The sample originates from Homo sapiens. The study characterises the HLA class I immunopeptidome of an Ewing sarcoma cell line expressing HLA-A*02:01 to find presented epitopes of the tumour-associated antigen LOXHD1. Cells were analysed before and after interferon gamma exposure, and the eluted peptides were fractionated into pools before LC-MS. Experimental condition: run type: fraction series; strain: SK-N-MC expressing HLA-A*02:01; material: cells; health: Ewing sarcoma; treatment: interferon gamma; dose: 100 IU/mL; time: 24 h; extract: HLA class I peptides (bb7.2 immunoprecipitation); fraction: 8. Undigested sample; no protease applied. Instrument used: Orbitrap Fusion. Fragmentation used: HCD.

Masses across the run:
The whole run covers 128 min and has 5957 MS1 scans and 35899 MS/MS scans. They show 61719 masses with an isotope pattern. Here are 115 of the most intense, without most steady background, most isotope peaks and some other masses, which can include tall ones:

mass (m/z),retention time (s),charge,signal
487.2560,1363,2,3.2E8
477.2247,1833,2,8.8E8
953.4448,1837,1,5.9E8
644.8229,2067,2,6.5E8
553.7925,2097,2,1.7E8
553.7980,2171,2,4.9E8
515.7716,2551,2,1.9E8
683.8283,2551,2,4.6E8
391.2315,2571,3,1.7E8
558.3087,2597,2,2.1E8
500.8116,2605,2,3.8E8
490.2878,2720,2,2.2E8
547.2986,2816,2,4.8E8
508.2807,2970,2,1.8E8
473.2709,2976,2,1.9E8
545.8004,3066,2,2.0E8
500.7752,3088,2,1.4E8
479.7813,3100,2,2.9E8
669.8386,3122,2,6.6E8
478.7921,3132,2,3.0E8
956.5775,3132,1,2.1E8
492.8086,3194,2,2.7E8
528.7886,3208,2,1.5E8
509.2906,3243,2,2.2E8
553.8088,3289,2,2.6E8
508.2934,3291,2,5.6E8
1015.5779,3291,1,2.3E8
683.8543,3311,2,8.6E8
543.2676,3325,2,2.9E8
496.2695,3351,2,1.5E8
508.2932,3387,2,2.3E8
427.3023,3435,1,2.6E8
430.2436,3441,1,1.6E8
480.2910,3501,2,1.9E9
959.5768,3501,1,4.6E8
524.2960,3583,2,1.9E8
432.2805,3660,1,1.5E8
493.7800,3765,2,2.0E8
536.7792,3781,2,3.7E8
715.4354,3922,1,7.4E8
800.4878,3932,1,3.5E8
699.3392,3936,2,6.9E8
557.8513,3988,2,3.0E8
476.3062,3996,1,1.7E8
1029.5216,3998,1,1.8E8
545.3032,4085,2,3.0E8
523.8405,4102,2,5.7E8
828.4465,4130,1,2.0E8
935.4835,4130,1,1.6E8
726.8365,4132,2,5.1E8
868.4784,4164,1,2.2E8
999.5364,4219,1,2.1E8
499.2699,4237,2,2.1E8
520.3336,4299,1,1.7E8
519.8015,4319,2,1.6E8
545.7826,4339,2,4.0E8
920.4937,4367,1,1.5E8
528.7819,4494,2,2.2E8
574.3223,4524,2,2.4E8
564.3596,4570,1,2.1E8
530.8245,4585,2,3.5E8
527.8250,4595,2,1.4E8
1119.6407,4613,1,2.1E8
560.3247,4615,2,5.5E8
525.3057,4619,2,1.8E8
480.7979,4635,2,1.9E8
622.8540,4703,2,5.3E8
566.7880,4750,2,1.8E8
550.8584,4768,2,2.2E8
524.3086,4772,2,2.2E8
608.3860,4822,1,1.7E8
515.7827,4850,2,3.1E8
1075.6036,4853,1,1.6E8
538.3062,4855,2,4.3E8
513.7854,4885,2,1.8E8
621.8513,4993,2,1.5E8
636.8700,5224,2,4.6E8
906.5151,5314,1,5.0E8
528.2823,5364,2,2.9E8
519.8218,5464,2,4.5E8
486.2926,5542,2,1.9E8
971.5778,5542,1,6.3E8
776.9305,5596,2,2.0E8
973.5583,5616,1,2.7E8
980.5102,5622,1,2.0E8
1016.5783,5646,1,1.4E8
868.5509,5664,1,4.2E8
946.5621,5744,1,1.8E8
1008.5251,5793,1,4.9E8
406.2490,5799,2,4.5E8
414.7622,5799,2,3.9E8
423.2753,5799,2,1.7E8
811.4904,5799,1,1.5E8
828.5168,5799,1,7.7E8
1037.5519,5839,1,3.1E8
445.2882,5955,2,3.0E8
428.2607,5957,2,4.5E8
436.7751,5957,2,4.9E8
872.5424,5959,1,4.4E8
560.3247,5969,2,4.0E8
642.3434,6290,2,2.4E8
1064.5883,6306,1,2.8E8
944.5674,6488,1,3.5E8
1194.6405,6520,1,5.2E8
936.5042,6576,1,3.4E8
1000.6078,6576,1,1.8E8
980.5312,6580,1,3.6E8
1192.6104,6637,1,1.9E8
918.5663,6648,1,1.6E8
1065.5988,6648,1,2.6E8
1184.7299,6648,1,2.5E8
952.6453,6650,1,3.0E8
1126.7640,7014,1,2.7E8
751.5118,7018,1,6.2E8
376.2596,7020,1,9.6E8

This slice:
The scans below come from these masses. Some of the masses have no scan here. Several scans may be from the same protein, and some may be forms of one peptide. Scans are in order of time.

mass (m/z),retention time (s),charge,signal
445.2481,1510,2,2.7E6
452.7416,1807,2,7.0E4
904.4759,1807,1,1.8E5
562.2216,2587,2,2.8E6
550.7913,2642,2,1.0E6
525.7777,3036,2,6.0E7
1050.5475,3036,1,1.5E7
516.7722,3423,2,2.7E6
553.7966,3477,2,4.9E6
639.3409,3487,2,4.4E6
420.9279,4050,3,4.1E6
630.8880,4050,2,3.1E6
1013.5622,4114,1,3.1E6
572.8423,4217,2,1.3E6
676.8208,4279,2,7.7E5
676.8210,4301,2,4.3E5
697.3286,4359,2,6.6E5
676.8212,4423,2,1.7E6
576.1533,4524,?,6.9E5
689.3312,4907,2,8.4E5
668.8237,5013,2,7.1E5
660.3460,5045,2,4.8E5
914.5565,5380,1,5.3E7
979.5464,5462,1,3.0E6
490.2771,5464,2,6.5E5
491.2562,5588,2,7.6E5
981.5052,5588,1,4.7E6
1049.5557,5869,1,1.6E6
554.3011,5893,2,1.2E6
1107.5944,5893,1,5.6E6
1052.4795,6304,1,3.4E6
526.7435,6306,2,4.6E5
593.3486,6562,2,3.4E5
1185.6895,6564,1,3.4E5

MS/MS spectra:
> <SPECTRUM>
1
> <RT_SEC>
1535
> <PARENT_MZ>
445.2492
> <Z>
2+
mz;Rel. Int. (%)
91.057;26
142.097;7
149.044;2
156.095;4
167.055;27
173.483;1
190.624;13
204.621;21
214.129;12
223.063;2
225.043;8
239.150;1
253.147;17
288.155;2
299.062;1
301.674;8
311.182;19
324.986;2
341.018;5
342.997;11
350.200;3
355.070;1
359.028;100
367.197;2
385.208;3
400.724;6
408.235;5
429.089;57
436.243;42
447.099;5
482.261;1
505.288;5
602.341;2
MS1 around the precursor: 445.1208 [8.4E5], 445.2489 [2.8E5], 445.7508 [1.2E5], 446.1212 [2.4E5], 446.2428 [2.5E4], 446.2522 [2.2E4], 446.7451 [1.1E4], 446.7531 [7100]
Fragment matches: y3 +PTA 288.16, y4 +P 385.21, y5 +P 482.26, b2 +RG 214.13, b3 +P 311.18, b4 +P 408.24, b4++ 204.62, b5 +P 505.29, b5++ 253.15, b6 +P 602.34, b6++ 301.67, b7++ +P 350.20, b8++ +T 400.72, y4-H2O 367.20, prec-H2O++ 436.24
Leading candidate: RGPPPPPTA
Match probability: 99%
Source protein: Transcription elongation regulator 1 (TCERG1, O14776) (or a close relative)

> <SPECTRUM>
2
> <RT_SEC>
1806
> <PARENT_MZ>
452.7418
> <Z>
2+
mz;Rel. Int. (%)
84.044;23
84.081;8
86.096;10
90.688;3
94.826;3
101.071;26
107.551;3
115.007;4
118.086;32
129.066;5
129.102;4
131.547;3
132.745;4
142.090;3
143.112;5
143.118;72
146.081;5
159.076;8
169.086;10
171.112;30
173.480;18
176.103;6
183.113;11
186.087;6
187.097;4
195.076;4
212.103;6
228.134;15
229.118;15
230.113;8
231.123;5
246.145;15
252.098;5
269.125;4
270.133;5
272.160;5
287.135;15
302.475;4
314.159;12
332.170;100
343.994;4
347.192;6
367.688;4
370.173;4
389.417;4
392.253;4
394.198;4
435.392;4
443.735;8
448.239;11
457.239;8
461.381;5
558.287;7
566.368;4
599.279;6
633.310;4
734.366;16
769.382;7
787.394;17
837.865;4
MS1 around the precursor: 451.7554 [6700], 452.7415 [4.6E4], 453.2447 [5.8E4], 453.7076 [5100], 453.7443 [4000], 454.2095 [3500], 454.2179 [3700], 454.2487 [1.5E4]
Fragment matches: y1 +V 118.09, y2 +Q 246.15, y3 +T 347.19, y4 +T 448.24, y7 +TGQ 734.37, b2 +AV 171.11, b3 +T 272.16, b5 +GQ 457.24, b6 +T 558.29, b8 +TQ 787.39, y2-H2O 228.13, y2-NH3 229.12, b8-H2O 769.38, a2 143.12, prec-H2O++ 443.74, int(TGQ-H2O) 269.13, int(TGQ) 287.14, imm. Q-NH3 84.04, imm. Q 101.07
Leading candidate: AVTGQTTQV
Match probability: 99%
Source protein: Protein lin-54 homolog (LIN54, Q6MZP7)

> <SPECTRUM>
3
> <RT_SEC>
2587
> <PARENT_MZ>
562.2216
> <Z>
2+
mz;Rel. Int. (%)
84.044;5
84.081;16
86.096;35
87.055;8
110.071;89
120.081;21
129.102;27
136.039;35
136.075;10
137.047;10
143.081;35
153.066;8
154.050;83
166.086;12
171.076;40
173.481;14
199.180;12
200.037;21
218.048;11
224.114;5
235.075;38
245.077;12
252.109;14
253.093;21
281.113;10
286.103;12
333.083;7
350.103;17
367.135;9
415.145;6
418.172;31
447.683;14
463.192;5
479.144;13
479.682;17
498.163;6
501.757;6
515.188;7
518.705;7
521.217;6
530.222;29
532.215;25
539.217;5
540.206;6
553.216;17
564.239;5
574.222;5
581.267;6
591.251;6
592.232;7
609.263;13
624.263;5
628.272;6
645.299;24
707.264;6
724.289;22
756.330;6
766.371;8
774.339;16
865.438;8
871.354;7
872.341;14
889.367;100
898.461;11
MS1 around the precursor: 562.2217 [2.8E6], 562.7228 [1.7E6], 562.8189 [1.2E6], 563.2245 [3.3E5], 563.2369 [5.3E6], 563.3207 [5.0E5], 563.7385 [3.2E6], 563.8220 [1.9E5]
Fragment matches: y1 +F 166.09, y2 +D 281.11, y3 +H 418.17, y4 +N 532.22, y5 +L 645.30, y6 +E 774.34, y7 +D 889.37, y8++ +M(ox) 518.71, b2 +SM(ox) 235.08, b3 +D 350.10, b4 +E 479.14, b5 +L 592.23, b8++ +NHD 479.68, y4-NH3 515.19, y5-NH3 628.27, y6-H2O 756.33, y7-H2O 871.35, y7-NH3 872.34, b2-CH4SO 171.08, b3-CH4SO 286.10, b4-CH4SO 415.15, b5-H2O 574.22, prec-CH4SO++ 530.22, prec-H2O++ 553.22, int(NH-CO) 224.11, int(DE) 245.08, int(NH) 252.11, int(HD) 253.09, int(NHD) 367.14, imm. E-H2O 84.04, imm. L/I 86.10, imm. N 87.06, imm. H 110.07, imm. F 120.08
Leading candidate: SM(ox)DELNHDF
Match probability: 99%
Source protein: Pumilio homolog 1 (PUM1, Q14671)

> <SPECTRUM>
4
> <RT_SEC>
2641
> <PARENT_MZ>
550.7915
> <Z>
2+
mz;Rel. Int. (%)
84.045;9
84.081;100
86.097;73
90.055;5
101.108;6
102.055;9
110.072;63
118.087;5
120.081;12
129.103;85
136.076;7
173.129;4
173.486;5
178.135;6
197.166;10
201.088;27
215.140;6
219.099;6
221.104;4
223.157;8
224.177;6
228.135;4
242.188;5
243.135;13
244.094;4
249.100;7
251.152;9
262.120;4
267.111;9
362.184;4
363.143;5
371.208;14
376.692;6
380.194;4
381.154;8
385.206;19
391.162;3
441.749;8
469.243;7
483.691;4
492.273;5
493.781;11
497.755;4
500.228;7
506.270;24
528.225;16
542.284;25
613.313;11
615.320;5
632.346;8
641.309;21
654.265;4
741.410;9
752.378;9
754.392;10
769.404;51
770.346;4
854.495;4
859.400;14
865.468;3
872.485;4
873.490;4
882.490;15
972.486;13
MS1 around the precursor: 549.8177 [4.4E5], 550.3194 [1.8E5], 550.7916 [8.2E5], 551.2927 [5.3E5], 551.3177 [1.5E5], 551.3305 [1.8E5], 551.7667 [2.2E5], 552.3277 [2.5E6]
Fragment matches: y1 +A 90.06, y2 +E 219.10, y4 +HI 469.24, y7 +FNE 859.40, y8 +L 972.49, b2 +KL 242.19, b5 +FNE 632.35, b6 +H 769.40, b6++ 385.21, b7 +I 882.49, b7++ 441.75, b8++ +E 506.27, y2-H2O 201.09, b2-H2O 224.18, b5-NH3 615.32, b6-NH3 752.38, b6-NH3++ 376.69, b7-NH3 865.47, b8-NH3++ 497.76, a1 101.11, a6 741.41, a7 854.50, prec-NH3++ 542.28, int(IE-CO) 215.14, int(HI-CO) 223.16, int(IE) 243.14, int(NE) 244.09, int(EH-H2O) 249.10, int(HI) 251.15, int(FN) 262.12, int(EH) 267.11, int(EHI-H2O) 362.18, int(NEH-H2O) 363.14, int(EHI) 380.19, int(NEH) 381.15, int(FNE) 391.16, int(FNEH) 528.23, imm. E-H2O 84.05, imm. K-NH3 84.08, imm. L/I 86.10, imm. E 102.06, imm. H 110.07, imm. F 120.08
Leading candidate: KLFNEHIEA
Match probability: 99%
Source protein: Transcription elongation regulator 1 (TCERG1, O14776)

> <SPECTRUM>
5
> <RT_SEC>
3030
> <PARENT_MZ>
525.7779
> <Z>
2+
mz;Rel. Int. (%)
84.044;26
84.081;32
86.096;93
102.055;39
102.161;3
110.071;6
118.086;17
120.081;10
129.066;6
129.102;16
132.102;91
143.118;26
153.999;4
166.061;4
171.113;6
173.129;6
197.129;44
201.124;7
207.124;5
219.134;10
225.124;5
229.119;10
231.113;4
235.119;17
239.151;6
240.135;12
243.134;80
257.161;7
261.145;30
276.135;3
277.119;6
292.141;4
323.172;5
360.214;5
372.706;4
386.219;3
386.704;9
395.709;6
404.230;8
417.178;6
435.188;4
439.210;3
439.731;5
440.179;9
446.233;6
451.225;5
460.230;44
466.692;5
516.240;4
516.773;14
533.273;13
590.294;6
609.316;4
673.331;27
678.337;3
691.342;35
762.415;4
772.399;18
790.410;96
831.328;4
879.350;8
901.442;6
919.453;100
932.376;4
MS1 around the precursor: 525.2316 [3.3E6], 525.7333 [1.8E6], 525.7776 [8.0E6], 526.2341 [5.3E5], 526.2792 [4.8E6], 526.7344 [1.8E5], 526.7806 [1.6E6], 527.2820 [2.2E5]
Fragment matches: y1 +I 132.10, y2 +E 261.15, y3 +V 360.21, b2 +KQ 257.16, b3 +F 404.23, b4 +E 533.27, b5 +G 590.29, b6 +T 691.34, b7 +V 790.41, b7++ 395.71, b8 +E 919.45, b8++ 460.23, y2-H2O 243.13, b2-H2O 239.15, b2-NH3 240.14, b3-H2O 386.22, b6-H2O 673.33, b7-H2O 772.40, b7-H2O++ 386.70, b8-H2O 901.44, b8-H2O++ 451.23, a7 762.42, prec-H2O++ 516.77, int(TV-CO) 173.13, int(TV) 201.12, int(VE) 229.12, int(QF) 276.14, int(FE) 277.12, int(FEGT) 435.19, imm. E-H2O 84.04, imm. K-NH3 84.08, imm. L/I 86.10, imm. E 102.06, imm. F 120.08
Leading candidate: KQFEGTVEI
Match probability: 99%
Source protein: Breast cancer type 2 susceptibility protein (BRCA2, P51587)

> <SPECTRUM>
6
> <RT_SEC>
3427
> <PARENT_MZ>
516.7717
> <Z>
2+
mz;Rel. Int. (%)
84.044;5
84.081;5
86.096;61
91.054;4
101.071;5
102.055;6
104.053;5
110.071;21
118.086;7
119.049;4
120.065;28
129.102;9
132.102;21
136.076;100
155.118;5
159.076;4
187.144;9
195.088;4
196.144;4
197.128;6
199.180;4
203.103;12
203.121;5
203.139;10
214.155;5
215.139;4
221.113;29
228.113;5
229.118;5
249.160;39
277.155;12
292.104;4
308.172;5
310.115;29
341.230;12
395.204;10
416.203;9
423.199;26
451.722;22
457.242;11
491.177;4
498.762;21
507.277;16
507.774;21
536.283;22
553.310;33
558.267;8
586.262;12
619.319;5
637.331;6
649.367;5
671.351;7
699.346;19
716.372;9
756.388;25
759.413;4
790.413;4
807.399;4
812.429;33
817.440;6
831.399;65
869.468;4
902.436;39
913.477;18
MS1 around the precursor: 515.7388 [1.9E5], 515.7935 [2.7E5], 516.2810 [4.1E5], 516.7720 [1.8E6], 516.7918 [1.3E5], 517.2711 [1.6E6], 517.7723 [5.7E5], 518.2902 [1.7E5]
Fragment matches: y1 +T 120.07, y2 +T 221.11, y7 756.39, y8 +L 869.47, b2 +YL 277.16, b5 +DGH 586.26, b6 +L 699.35, b7 +I 812.43, b8 +T 913.48, b8++ 457.24, y1-H2O 102.06, y2-H2O 203.10, a2 249.16, a5 558.27, a6 671.35, int(IT-CO) 187.14, int(GH) 195.09, int(IT-H2O) 197.13, int(IT) 215.14, int(LD) 229.12, int(GHL) 308.17, int(DGH) 310.12, int(LDGH) 423.20, imm. L/I 86.10, imm. H 110.07, imm. Y 136.08
Leading candidate: YLDGHLITT
Match probability: 99%
Source protein: NAD kinase (NADK, O95544)
Probably co-isolated: RLAPDYDAL/2 at m/z 517.27, with y1 132.10, y2 203.14, b3 341.23, b5 553.31, b6 716.37, b7 831.40, b8 902.44

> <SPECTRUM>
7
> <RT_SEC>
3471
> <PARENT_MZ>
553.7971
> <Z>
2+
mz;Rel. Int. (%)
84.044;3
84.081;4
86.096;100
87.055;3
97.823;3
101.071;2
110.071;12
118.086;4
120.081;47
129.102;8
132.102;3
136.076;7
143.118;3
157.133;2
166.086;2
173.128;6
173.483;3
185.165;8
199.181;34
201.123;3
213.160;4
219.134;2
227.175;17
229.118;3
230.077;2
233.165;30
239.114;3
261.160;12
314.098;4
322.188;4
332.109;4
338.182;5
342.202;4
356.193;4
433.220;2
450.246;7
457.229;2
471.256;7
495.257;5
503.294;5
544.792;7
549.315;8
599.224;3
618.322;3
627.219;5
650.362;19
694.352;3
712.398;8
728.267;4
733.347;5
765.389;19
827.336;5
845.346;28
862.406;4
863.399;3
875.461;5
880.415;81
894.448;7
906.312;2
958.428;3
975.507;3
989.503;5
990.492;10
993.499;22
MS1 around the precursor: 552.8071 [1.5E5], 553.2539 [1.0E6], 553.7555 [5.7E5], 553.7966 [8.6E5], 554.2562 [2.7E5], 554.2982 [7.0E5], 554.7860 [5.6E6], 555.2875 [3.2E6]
Fragment matches: y1 +F 166.09, y2 +R 322.19, y3 +Q 450.25, y4 +V 549.32, y5 +T 650.36, y6 +D 765.39, y7 +D 880.42, y8 +L 993.50, b2 +IL 227.18, b3 +D 342.20, b4 +D 457.23, b8++ 471.26, y3-NH3 433.22, y7-H2O 862.41, a2 199.18, prec-H2O++ 544.79, int(TV-CO) 173.13, int(TV) 201.12, int(LD) 229.12, int(DDT-H2O) 314.10, int(DDT) 332.11, imm. Q-NH3 84.04, imm. L/I 86.10, imm. Q 101.07, imm. F 120.08
Leading candidate: ILDDTVQRF
Match probability: 99%
Source protein: Bifunctional 3'-5' exonuclease/ATP-dependent helicase WRN (WRN, Q14191)

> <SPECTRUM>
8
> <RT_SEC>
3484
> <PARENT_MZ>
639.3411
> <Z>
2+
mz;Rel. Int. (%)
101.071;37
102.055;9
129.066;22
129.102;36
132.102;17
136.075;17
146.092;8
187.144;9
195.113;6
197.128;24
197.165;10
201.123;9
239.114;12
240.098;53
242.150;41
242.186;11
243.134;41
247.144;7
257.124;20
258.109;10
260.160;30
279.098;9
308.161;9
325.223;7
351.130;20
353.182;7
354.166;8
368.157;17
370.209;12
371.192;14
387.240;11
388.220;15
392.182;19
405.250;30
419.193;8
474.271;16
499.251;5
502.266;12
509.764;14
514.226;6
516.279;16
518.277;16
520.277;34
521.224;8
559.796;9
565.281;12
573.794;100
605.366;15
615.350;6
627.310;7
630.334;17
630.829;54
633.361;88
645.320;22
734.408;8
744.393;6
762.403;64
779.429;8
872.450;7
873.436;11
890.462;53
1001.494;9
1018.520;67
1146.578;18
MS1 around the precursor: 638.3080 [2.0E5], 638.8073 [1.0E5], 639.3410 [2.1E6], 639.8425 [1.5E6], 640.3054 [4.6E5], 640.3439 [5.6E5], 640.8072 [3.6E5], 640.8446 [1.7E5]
Fragment matches: y1 +I 132.10, y2 +Q 260.16, y3 +Q 388.22, y4 +Q 516.28, y5 +E 645.32, y7 +DI 873.44, b2 +KL 242.19, b3 +Y 405.25, b4 +D 520.28, b5 +I 633.36, b6 +E 762.40, b7 +Q 890.46, b8 +Q 1018.52, b8++ 509.76, b9 +Q 1146.58, b9++ 573.79, y2-H2O 242.15, y2-NH3 243.13, y3-H2O 370.21, y3-NH3 371.19, y4-NH3 499.25, y5-H2O 627.31, b3-H2O 387.24, b4-H2O 502.27, b5-H2O 615.35, b6-H2O 744.39, b7-H2O 872.45, b8-NH3 1001.49, b9-NH3++ 565.28, a5 605.37, a6 734.41, prec-H2O++ 630.33, prec-NH3++ 630.83, int(EQ-H2O) 240.10, int(QQ) 257.12, int(EQ) 258.11, int(YD) 279.10, int(LYD) 392.18, int(EQQQ) 514.23, int(YDIE) 521.22, imm. Q 101.07, imm. E 102.06, imm. Y 136.08
Leading candidate: KLYDIEQQQI
Match probability: 99%
Source protein: Lambda-crystallin homolog (CRYL1, Q9Y2S2)

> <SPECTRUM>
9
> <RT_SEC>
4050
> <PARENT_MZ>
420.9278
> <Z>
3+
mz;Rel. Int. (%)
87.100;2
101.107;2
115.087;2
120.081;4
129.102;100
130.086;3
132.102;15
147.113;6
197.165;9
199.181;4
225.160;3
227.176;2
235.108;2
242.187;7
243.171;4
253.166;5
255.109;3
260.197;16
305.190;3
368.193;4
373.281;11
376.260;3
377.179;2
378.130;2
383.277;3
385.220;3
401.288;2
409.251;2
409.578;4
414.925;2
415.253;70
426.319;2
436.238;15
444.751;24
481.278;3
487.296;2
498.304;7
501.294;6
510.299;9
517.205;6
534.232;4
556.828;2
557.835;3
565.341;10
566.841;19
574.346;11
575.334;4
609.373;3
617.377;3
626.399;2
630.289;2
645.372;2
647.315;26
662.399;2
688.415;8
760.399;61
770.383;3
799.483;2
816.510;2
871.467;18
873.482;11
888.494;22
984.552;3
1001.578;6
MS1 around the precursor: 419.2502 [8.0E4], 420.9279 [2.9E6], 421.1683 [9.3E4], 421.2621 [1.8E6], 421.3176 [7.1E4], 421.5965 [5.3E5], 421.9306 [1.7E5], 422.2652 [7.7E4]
Fragment matches: y1 +L 132.10, y2 +K 260.20, y3 +I 373.28, y8++ 510.30, y9++ +L 566.84, b2 +KL 242.19, b5 +LRD 626.40, b7 +FD 888.49, b7++ 444.75, b8 +I 1001.58, b8++ 501.29, b9++ +K 565.34, y2-NH3 243.17, y9-H2O++ 557.84, b2-NH3 225.16, b5-NH3 609.37, b5-NH3++ 305.19, b7-NH3 871.47, b7-NH3++ 436.24, b8-NH3 984.55, b9-NH3++ 556.83, a1 101.11, prec-H2O+++ 414.93, prec-NH3+++ 415.25, int(LL-CO) 199.18, int(LL) 227.18, int(DFD) 378.13, int(LLR) 383.28, int(LRD) 385.22, int(LLRD) 498.30, int(RDFD) 534.23, imm. F 120.08
Leading candidate: KLLRDFDIKL
Match probability: 99%
Source protein: Bifunctional 3'-5' exonuclease/ATP-dependent helicase WRN (WRN, Q14191)

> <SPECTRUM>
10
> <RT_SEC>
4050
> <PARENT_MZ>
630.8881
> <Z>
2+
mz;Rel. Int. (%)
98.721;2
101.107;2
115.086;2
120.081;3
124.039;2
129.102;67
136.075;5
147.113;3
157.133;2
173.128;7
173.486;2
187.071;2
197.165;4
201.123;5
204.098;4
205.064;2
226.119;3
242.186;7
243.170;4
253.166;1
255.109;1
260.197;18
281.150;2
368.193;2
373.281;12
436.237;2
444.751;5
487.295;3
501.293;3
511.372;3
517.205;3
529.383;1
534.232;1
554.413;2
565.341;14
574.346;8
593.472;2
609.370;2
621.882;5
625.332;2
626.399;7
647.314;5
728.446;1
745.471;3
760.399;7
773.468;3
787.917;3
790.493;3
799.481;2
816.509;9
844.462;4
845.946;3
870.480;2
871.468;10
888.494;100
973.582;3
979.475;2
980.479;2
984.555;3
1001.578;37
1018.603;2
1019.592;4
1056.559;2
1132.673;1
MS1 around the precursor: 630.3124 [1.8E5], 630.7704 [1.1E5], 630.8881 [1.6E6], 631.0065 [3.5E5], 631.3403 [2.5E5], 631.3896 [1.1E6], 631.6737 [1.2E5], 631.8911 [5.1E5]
The same neutral mass as scan 9, in a different charge state and at about the same time. Recurring here: that scan's b5, b7, b7++, b8, b8++, b9++, y2 and y3.
Fragment matches: y2 +KL 260.20, y3 +I 373.28, y8 1019.59, y9 +L 1132.67, b2 +KL 242.19, b4 +LR 511.37, b5 +D 626.40, b6 +F 773.47, b7 +D 888.49, b7++ 444.75, b8 +I 1001.58, b8++ 501.29, b9++ +K 565.34, y2-NH3 243.17, b5-NH3 609.37, b7-H2O 870.48, b7-NH3 871.47, b7-NH3++ 436.24, b8-NH3 984.56, a1 101.11, a6 745.47, a8 973.58, prec-H2O++ 621.88, int(RDFD) 534.23, imm. F 120.08
Leading candidate: KLLRDFDIKL
Match probability: 99%
Source protein: Bifunctional 3'-5' exonuclease/ATP-dependent helicase WRN (WRN, Q14191)

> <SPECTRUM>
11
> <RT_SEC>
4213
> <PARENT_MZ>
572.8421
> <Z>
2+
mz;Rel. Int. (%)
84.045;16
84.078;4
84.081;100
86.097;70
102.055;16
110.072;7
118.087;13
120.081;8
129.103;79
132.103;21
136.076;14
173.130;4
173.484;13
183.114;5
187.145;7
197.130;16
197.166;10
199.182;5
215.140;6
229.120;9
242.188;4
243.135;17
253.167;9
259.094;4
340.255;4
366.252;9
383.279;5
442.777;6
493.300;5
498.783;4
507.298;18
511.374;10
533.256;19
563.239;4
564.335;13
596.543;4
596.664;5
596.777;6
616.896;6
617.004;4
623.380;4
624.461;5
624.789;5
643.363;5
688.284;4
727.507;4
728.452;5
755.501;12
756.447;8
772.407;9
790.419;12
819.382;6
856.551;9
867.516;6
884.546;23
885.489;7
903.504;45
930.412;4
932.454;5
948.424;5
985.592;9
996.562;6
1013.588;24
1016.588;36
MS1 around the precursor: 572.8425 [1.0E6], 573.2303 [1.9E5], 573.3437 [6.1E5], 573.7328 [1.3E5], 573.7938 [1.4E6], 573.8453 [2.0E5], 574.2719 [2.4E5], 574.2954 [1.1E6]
Fragment matches: y1 +I 132.10, y6 790.42, y7 +I 903.50, y8 +L 1016.59, b2 +KL 242.19, b4 +IR 511.37, b5 +L 624.46, b6 +M 755.50, b7 +E 884.55, b7++ 442.78, b8 +E 1013.59, b8++ 507.30, y2-H2O 243.14, y6-H2O 772.41, y7-H2O 885.49, b7-NH3 867.52, b8-NH3 996.56, b8-NH3++ 498.78, a6 727.51, a7 856.55, a8 985.59, prec-NH3++ 564.34, int(EE) 259.09, int(LIR) 383.28, imm. E-H2O 84.05, imm. K-NH3 84.08, imm. L/I 86.10, imm. E 102.06
Leading candidate: KLIRLMEEI
Match probability: 99%
Source protein: Probable ATP-dependent RNA helicase DDX5 (DDX5, P17844)

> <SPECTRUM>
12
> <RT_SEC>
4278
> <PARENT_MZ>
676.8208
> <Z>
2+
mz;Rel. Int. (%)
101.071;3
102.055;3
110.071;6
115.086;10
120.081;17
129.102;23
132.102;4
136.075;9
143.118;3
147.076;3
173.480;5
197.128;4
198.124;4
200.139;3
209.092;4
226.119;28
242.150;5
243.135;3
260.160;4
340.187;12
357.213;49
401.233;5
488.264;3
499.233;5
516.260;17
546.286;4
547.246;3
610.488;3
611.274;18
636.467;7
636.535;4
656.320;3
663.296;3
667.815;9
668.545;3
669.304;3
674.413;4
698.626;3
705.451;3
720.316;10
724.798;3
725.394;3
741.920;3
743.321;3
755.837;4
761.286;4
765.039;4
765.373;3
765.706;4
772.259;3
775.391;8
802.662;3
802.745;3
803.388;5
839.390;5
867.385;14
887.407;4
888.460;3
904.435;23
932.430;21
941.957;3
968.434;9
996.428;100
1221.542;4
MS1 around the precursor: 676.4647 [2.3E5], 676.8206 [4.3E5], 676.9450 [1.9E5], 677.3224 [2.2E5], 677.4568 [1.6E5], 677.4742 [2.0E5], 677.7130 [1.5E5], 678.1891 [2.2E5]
Fragment matches: y1 +I 132.10, y2 +Q 260.16, y3 +P 357.21, b3 +RML 401.23, b4 +D 516.26, b5 +M(ox) 663.30, b6 +G 720.32, b7 +F 867.39, b8 +E 996.43, b9++ +P 547.25, b10 +Q 1221.54, b10++ 611.27, y2-H2O 242.15, y2-NH3 243.14, y3-NH3 340.19, b4-NH3 499.23, b6-CH4SO 656.32, b7-CH4SO 803.39, b8-CH4SO 932.43, a4 488.26, a7 839.39, a8 968.43, prec-H2O++ 667.82, int(PQ-CO) 198.12, int(PQ) 226.12, imm. Q 101.07, imm. E 102.06, imm. F 120.08
Leading candidate: RMLDM(ox)GFEPQI
Match probability: 99%
Source protein: Probable ATP-dependent RNA helicase DDX5 (DDX5, P17844) (or a close relative)

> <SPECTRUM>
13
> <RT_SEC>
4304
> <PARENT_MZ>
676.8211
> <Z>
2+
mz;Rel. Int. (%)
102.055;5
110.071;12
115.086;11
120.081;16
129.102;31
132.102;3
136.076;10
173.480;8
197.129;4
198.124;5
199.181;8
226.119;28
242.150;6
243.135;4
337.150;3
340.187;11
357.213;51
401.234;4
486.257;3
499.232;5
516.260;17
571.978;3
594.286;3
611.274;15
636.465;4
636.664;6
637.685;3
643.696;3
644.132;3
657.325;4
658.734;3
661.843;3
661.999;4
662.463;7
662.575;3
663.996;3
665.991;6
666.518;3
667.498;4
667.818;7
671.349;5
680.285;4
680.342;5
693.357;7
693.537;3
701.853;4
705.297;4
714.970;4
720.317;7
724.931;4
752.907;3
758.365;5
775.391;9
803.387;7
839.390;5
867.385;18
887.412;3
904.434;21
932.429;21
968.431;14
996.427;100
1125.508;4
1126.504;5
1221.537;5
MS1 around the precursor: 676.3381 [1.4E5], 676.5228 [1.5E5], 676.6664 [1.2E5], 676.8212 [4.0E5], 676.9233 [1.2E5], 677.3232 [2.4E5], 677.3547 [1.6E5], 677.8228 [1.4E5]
Same precursor as scan 12 and at about the same time. The peaks in common include that scan's b4, b6, b7, b8, b10, b10++, y1 and y3.
Fragment matches: y1 +I 132.10, y3 +PQ 357.21, y4 +E 486.26, b3 +RML 401.23, b4 +D 516.26, b6 +M(ox)G 720.32, b7 +F 867.39, b8 +E 996.43, b10 +PQ 1221.54, b10++ 611.27, y2-H2O 242.15, y2-NH3 243.14, y3-NH3 340.19, b4-NH3 499.23, b7-CH4SO 803.39, b8-CH4SO 932.43, a7 839.39, a8 968.43, prec-H2O++ 667.82, int(PQ-CO) 198.12, int(PQ) 226.12, imm. E 102.06, imm. F 120.08
Leading candidate: RMLDM(ox)GFEPQI
Match probability: 99%
Source protein: Probable ATP-dependent RNA helicase DDX5 (DDX5, P17844) (or a close relative)

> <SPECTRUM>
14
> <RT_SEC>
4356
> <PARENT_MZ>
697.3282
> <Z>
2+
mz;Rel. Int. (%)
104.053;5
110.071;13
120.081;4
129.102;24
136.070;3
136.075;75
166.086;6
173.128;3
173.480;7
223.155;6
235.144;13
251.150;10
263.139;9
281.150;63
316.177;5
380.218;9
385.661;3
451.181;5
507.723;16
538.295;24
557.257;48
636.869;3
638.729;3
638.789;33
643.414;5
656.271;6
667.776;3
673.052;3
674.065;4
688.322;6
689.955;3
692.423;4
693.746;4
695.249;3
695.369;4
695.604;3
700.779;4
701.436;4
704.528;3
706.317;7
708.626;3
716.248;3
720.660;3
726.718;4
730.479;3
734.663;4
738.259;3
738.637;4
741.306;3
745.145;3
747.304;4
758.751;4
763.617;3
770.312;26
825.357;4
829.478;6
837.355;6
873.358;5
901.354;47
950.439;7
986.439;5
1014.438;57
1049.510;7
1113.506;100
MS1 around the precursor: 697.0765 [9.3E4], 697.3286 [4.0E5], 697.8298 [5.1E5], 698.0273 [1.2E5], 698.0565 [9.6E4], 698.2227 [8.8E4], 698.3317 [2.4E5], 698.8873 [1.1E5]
Fragment matches: y2 +YV 281.15, y3 +V 380.22, b2 +HL 251.15, b5 +M(ox)EE 656.27, b6 +N 770.31, b6++ 385.66, b7 +M 901.35, b7++ 451.18, b8 +I 1014.44, b8++ 507.72, b9 +V 1113.51, b9++ 557.26, b10++ +Y 638.79, y2-H2O 263.14, b6-CH4SO 706.32, b7-CH4SO 837.36, b8-CH4SO 950.44, b9-CH4SO 1049.51, a2 223.16, a7 873.36, a8 986.44, prec-H2O++ 688.32, imm. M 104.05, imm. H 110.07, imm. Y 136.08
Leading candidate: HLM(ox)EENMIVYV
Match probability: 99%
Source protein: NAD kinase (NADK, O95544)

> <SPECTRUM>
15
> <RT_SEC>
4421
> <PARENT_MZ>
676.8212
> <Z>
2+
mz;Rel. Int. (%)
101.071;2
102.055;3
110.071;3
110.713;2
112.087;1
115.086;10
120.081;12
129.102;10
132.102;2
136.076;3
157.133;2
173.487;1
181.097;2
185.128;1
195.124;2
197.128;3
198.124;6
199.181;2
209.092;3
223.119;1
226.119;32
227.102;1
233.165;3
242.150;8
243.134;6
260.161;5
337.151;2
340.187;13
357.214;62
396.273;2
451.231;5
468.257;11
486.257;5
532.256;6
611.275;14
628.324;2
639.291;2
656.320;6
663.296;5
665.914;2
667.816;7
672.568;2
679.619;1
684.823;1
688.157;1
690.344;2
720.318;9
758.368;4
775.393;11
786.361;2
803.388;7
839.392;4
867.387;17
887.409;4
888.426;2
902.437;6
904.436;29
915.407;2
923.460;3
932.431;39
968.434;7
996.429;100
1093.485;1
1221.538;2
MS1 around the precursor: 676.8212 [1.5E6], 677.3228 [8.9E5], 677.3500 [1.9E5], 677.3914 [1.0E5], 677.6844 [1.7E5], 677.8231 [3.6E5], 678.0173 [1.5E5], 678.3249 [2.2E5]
The same precursor as scan 13, but 2 min later. A modification may sit on another residue here, which would move the fragments between the two sites. Recurring here: that scan's b6, b7, b8, b10, b10++, y1, y3 and y4.
Fragment matches: y1 +I 132.10, y2 +Q 260.16, y3 +P 357.21, y4 +E 486.26, y6 +GF 690.34, b4 532.26, b5 +M 663.30, b6 +G 720.32, b7 +F 867.39, b8 +E 996.43, b9 +P 1093.49, b10 +Q 1221.54, b10++ 611.28, y2-H2O 242.15, y2-NH3 243.13, y3-NH3 340.19, b4-CH4SO 468.26, b6-CH4SO 656.32, b7-CH4SO 803.39, b8-CH4SO 932.43, a7 839.39, a8 968.43, prec-H2O++ 667.82, int(PQ-CO) 198.12, int(EP-H2O) 209.09, int(PQ) 226.12, int(EP) 227.10, imm. Q 101.07, imm. E 102.06, imm. R-NH3 112.09, imm. F 120.08
Leading candidate: RM(ox)LDMGFEPQI
Match probability: 95%
Source protein: Probable ATP-dependent RNA helicase DDX5 (DDX5, P17844) (or a close relative)

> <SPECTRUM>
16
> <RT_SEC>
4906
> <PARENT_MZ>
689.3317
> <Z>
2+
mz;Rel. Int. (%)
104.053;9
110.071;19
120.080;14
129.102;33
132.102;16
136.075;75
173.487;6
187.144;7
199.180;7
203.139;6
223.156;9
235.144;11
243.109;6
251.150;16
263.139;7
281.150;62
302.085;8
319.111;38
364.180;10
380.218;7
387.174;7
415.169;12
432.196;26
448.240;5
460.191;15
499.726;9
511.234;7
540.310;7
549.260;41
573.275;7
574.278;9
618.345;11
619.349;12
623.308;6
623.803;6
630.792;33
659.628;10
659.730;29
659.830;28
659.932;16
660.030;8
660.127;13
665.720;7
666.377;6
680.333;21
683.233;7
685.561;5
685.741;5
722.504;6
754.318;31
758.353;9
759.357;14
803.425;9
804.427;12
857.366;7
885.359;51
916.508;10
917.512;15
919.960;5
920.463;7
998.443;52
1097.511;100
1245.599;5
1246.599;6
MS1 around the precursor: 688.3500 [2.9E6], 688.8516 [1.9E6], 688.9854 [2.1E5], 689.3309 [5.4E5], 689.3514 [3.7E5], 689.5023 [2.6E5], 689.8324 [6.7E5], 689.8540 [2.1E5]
Against scan 14, the neutral mass is about 15.99 Da lighter. Shared peaks include scan 14's b2, y2 and y3. Shifted by that mass, divided by the ion's charge: that scan's b6 to 754.32, b7 to 885.36, b8 to 998.44, b8++ to 499.73, b9 to 1097.51.
Fragment matches: y2 +YV 281.15, y3 +V 380.22, b2 +HL 251.15, b4 +ME 511.23, b6 +EN 754.32, b7 +M 885.36, b8 +I 998.44, b8++ 499.73, b9 +V 1097.51, b9++ 549.26, b10++ +Y 630.79, y2-H2O 263.14, b3-H2O 364.18, a2 223.16, a7 857.37, imm. M 104.05, imm. H 110.07, imm. Y 136.08
Leading candidate: HLMEENMIVYV
Match probability: 99%
Source protein: NAD kinase (NADK, O95544)

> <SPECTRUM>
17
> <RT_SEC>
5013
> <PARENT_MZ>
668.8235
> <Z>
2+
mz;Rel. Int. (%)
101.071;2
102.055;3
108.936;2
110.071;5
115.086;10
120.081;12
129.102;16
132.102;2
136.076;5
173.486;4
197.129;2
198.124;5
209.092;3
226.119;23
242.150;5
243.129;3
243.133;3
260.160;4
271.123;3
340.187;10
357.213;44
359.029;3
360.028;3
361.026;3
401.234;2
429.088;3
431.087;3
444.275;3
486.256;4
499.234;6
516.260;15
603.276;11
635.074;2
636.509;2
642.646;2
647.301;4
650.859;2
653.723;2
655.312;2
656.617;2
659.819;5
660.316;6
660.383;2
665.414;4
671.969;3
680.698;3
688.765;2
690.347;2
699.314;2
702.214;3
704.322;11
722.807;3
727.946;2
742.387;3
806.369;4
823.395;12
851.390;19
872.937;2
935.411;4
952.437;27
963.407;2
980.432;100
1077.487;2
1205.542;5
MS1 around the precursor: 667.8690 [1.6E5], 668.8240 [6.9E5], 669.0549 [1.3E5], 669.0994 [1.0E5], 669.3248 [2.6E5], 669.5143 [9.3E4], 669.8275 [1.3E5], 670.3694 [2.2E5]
Against scan 12, the neutral mass is about 15.99 Da lighter. Recurring here: scan 12's b3, b4, y1, y2 and y3. Shifted by that mass: that scan's b5 to 647.30, b6 to 704.32, b7 to 851.39, b8 to 980.43, b10 to 1205.54.
Fragment matches: y1 +I 132.10, y2 +Q 260.16, y3 +P 357.21, y4 +E 486.26, y6 +GF 690.35, b3 +RML 401.23, b4 +D 516.26, b5 +M 647.30, b6 +G 704.32, b7 +F 851.39, b8 +E 980.43, b9 +P 1077.49, b10 +Q 1205.54, b10++ 603.28, y2-H2O 242.15, y2-NH3 243.13, y3-NH3 340.19, b2-NH3 271.12, b4-NH3 499.23, b8-NH3 963.41, a7 823.40, a8 952.44, prec-H2O++ 659.82, prec-NH3++ 660.32, int(PQ-CO) 198.12, int(PQ) 226.12, imm. Q 101.07, imm. E 102.06, imm. F 120.08
Leading candidate: RMLDMGFEPQI
Match probability: 99%
Source protein: Probable ATP-dependent RNA helicase DDX5 (DDX5, P17844) (or a close relative)

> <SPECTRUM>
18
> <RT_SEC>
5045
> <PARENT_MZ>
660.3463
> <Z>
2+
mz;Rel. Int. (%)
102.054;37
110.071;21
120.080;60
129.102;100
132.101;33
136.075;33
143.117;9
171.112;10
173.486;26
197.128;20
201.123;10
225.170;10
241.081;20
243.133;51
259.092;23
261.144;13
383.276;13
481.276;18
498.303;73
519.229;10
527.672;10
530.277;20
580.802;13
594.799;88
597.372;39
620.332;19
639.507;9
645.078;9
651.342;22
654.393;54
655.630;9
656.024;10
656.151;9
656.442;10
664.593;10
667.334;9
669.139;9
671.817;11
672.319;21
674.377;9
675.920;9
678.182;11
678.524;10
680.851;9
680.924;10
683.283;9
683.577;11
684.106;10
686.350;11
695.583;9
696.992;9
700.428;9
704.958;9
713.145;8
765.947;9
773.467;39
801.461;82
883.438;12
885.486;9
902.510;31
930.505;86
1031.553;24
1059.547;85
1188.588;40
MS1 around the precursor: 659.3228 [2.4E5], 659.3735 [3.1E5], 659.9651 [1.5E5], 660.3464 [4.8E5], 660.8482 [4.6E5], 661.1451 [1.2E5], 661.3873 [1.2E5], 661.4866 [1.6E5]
Fragment matches: y1 +L 132.10, y2 +E 261.14, y4 +EE 519.23, b3 +RIL 383.28, b4 +D 498.30, b5 +V 597.37, b6 +G 654.39, b7 +F 801.46, b8 +E 930.51, b9 +E 1059.55, b9++ 530.28, b10 +E 1188.59, b10++ 594.80, y2-H2O 243.13, b4-NH3 481.28, a7 773.47, a8 902.51, a9 1031.55, prec-H2O++ 651.34, int(EE-H2O) 241.08, int(EE) 259.09, imm. E 102.05, imm. F 120.08
Leading candidate: RILDVGFEEEL
Match probability: 99%
Source protein: ATP-dependent RNA helicase DDX18 (DDX18, Q9NVP1)

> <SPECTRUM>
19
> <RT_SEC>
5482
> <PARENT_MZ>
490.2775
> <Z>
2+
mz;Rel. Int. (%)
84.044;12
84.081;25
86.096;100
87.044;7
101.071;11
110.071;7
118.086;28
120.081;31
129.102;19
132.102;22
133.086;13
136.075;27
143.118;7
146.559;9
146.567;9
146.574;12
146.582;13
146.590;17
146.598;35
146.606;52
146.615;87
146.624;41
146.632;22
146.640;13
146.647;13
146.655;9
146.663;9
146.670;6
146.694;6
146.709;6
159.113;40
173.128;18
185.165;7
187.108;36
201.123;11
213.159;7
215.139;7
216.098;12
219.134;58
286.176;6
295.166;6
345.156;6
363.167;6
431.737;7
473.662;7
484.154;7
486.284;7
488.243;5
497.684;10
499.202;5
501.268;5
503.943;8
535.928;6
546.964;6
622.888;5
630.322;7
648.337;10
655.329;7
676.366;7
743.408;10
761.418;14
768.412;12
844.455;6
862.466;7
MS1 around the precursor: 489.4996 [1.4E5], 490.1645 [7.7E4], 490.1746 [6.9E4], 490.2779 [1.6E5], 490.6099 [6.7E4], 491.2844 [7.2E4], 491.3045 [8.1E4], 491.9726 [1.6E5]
Fragment matches: y1 +V 118.09, y2 +T 219.13, b2 +SV 187.11, b3 +V 286.18, b5 +SQ 501.27, b6 +F 648.34, b7 +I 761.42, b8 +T 862.47, y2-H2O 201.12, y6-H2O 676.37, b6-H2O 630.32, b7-H2O 743.41, b8-H2O 844.46, a2 159.11, int(SQF-H2O) 345.16, int(SQF) 363.17, imm. Q-NH3 84.04, imm. L/I 86.10, imm. Q 101.07, imm. F 120.08
Leading candidate: SVVSQFITV
Match probability: 99%
Source protein: Disheveled-associated activator of morphogenesis 1 (DAAM1, Q9Y4D1)

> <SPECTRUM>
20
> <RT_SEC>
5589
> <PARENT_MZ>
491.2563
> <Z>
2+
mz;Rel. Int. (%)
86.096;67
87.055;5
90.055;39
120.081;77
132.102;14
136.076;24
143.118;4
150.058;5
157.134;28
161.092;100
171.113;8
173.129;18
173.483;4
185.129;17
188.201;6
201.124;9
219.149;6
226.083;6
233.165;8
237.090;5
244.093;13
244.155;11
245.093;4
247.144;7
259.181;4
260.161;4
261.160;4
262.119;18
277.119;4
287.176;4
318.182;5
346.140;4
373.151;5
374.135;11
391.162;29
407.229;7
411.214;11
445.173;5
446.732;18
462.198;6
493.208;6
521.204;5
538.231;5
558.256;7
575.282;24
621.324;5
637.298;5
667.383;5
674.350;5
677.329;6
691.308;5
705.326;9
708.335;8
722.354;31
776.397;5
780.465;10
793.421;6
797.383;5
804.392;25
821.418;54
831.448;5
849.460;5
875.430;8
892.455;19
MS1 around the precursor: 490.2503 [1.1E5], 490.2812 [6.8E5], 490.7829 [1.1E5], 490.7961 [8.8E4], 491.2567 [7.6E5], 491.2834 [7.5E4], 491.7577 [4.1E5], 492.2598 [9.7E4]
Fragment matches: y1 +A 90.06, y2 +A 161.09, y3 +V 260.16, y4 +F 407.23, y7 +FNE 797.38, b2 +AL 185.13, b5 +FNE 575.28, b6 +F 722.35, b7 +V 821.42, b8 +A 892.46, b5-NH3 558.26, b6-NH3 705.33, b7-NH3 804.39, b8-NH3 875.43, a2 157.13, a7 793.42, int(VA-CO) 143.12, int(VA) 171.11, int(FV-CO) 219.15, int(NE-H2O) 226.08, int(LF-CO) 233.17, int(NE) 244.09, int(FV) 247.14, int(LF) 261.16, int(FN) 262.12, int(EF) 277.12, int(FVA) 318.18, int(FNE-H2O) 373.15, int(FNE) 391.16, int(FNEF) 538.23, imm. L/I 86.10, imm. N 87.06, imm. F 120.08
Leading candidate: ALFNEFVAA
Match probability: 99%
Source protein: Transcription elongation regulator 1 (TCERG1, O14776)

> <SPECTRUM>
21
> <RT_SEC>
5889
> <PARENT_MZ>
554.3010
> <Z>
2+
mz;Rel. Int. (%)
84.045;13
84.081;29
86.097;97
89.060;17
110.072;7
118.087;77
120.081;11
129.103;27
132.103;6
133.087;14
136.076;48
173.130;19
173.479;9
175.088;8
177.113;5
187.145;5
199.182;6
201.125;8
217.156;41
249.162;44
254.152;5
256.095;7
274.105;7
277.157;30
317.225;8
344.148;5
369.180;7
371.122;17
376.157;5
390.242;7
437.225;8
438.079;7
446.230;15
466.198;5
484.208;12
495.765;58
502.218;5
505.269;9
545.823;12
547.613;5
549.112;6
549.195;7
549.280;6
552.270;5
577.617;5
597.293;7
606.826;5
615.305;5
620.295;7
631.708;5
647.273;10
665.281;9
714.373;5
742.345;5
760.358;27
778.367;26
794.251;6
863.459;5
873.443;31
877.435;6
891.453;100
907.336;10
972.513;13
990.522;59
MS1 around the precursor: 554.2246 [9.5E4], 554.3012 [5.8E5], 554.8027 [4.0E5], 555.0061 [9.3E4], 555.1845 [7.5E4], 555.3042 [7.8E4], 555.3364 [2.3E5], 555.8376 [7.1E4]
Fragment matches: y1 +V 118.09, y2 +V 217.16, b2 +YL 277.16, b3 +L 390.24, b4 +D 505.27, b5 +D 620.30, b7 +GT 778.37, b8 +L 891.45, b9 +V 990.52, b7-H2O 760.36, b8-H2O 873.44, b9-H2O 972.51, a2 249.16, a8 863.46, int(DGT-H2O) 256.10, int(DGT) 274.11, int(LDD) 344.15, imm. L/I 86.10, imm. Y 136.08
Leading candidate: YLLDDGTLVV
Match probability: 99%
Source protein: Translation initiation factor eIF2 assembly protein (CDC123, O75794)

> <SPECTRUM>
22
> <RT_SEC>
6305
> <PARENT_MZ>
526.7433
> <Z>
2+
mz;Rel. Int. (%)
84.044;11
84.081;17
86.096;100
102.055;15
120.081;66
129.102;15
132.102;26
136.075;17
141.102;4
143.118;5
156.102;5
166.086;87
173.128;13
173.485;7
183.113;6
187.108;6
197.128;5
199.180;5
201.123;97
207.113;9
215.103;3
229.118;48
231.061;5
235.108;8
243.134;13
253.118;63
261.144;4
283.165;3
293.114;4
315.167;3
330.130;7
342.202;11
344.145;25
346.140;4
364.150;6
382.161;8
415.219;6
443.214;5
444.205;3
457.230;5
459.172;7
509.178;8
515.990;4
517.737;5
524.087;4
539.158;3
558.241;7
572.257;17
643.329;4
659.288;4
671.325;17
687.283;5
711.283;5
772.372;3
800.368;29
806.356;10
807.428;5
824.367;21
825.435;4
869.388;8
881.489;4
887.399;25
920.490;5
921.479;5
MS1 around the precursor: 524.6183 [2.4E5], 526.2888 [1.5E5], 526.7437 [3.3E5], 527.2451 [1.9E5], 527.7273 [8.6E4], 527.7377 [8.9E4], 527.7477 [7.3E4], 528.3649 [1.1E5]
Fragment matches: y1 +F 166.09, y2 +S 253.12, y3 +E 382.16, y6 +DDV 711.28, y7 +I 824.37, b2 +DI 229.12, b3 +I 342.20, b4 +D 457.23, b5 +D 572.26, b6 +V 671.33, b7 +E 800.37, b8 +S 887.40, y2-H2O 235.11, y3-H2O 364.15, y7-H2O 806.36, b8-H2O 869.39, a2 201.12, a6 643.33, a7 772.37, prec-H2O++ 517.74, int(DV-CO) 187.11, int(DV) 215.10, int(DD) 231.06, int(DDV) 330.13, int(IDD) 344.15, int(IDDV) 443.21, int(DDVE) 459.17, imm. E-H2O 84.04, imm. L/I 86.10, imm. E 102.06, imm. F 120.08
Leading candidate: DIIDDVESF
Match probability: 99%
Source protein: Phosphoribosyl pyrophosphate synthase-associated protein 1 (PRPSAP1, Q14558)

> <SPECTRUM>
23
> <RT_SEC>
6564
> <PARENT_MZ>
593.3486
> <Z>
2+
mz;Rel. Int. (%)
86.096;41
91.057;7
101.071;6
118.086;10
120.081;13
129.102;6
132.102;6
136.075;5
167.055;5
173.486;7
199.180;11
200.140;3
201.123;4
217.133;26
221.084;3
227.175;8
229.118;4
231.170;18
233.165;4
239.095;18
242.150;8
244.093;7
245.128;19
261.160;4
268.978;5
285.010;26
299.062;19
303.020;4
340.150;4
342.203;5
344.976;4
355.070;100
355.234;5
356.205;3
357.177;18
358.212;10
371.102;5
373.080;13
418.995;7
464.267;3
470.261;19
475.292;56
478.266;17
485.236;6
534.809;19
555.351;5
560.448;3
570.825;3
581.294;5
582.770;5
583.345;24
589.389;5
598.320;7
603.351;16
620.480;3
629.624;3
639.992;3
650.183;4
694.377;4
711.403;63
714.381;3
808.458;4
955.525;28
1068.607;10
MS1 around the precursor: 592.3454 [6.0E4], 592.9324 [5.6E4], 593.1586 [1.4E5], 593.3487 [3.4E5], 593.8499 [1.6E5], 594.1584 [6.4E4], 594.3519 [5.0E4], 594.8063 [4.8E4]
Fragment matches: y1 +V 118.09, y2 +L 231.17, y4 +PF 475.29, y5 +Q 603.35, b2 +IL 227.18, b3 +Q 355.23, b4 +D 470.26, b5 +L 583.35, b6 +Q 711.40, b7 +P 808.46, b8 +F 955.53, b9 +L 1068.61, b6-NH3 694.38, a2 199.18, a5 555.35, int(DL-CO) 201.12, int(PF-CO) 217.13, int(DL) 229.12, int(FL-CO) 233.17, int(LQ) 242.15, int(QD) 244.09, int(PF) 245.13, int(FL) 261.16, int(LQD) 357.18, int(PFL) 358.21, int(QDLQ) 485.24, imm. L/I 86.10, imm. Q 101.07, imm. F 120.08
Leading candidate: ILQDLQPFLV
Match probability: 99%
Source protein: Bifunctional 3'-5' exonuclease/ATP-dependent helicase WRN (WRN, Q14191)

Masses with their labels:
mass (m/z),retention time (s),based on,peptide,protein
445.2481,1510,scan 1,RGPPPPPTA,TCERG1 (or a close relative)
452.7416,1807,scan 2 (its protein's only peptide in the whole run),AVTGQTTQV,LIN54 (rests on one peptide)
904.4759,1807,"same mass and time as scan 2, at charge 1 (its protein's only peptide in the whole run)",AVTGQTTQV,LIN54 (rests on one peptide)
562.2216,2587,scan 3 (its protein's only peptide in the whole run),SM(ox)DELNHDF,PUM1 (rests on one peptide)
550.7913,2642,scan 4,KLFNEHIEA,TCERG1
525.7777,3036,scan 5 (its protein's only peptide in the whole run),KQFEGTVEI,BRCA2 (rests on one peptide)
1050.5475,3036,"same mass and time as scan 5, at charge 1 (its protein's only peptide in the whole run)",KQFEGTVEI,BRCA2 (rests on one peptide)
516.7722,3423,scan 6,YLDGHLITT,NADK
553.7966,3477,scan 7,ILDDTVQRF,WRN
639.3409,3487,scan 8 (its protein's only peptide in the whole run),KLYDIEQQQI,CRYL1 (rests on one peptide)
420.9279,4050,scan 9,KLLRDFDIKL,WRN
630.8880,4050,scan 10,KLLRDFDIKL,WRN
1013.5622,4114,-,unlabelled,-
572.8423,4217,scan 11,KLIRLMEEI,DDX5
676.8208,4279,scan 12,RMLDM(ox)GFEPQI,DDX5 (or a close relative)
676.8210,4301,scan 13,RMLDM(ox)GFEPQI,DDX5 (or a close relative)
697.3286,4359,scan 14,HLM(ox)EENMIVYV,NADK
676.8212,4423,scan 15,RM(ox)LDMGFEPQI,DDX5 (or a close relative)
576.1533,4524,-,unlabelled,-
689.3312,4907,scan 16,HLMEENMIVYV,NADK
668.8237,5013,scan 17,RMLDMGFEPQI,DDX5 (or a close relative)
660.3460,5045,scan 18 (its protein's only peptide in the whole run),RILDVGFEEEL,DDX18 (rests on one peptide)
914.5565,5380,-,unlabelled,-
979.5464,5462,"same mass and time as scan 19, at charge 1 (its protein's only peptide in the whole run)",SVVSQFITV,DAAM1 (rests on one peptide)
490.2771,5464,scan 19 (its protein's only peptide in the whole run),SVVSQFITV,DAAM1 (rests on one peptide)
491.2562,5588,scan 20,ALFNEFVAA,TCERG1
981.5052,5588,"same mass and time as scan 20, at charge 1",ALFNEFVAA,TCERG1
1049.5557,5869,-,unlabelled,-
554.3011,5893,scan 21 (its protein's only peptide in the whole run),YLLDDGTLVV,CDC123 (rests on one peptide)
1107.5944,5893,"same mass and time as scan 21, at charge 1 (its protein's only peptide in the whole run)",YLLDDGTLVV,CDC123 (rests on one peptide)
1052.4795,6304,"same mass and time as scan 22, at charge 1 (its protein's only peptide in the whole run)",DIIDDVESF,PRPSAP1 (rests on one peptide)
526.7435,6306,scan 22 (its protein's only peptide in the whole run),DIIDDVESF,PRPSAP1 (rests on one peptide)
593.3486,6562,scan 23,ILQDLQPFLV,WRN
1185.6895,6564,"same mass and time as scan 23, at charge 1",ILQDLQPFLV,WRN

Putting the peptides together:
- Scans 1, 4 and 20: 3 peptides of Transcription elongation regulator 1 (TCERG1, O14776). These scans cover residues 771-779, 944-952 and 1081-1089 of its 1098 residues. 1 of the peptides could also come from a close relative.
- Scans 6, 14 and 16: 2 peptides of NAD kinase (NADK, O95544). These scans cover residues 128-138 and 302-310 of its 446 residues.
- Scans 7, 9, 10 and 23: 3 peptides of Bifunctional 3'-5' exonuclease/ATP-dependent helicase WRN (WRN, Q14191). These scans cover residues 146-155, 229-237 and 746-755 of its 1432 residues.
- Scans 11, 12, 13, 15 and 17: 2 peptides of Probable ATP-dependent RNA helicase DDX5 (DDX5, P17844). These scans cover residues 252-262 and 328-336 of its 614 residues. 1 of the peptides could also come from a close relative.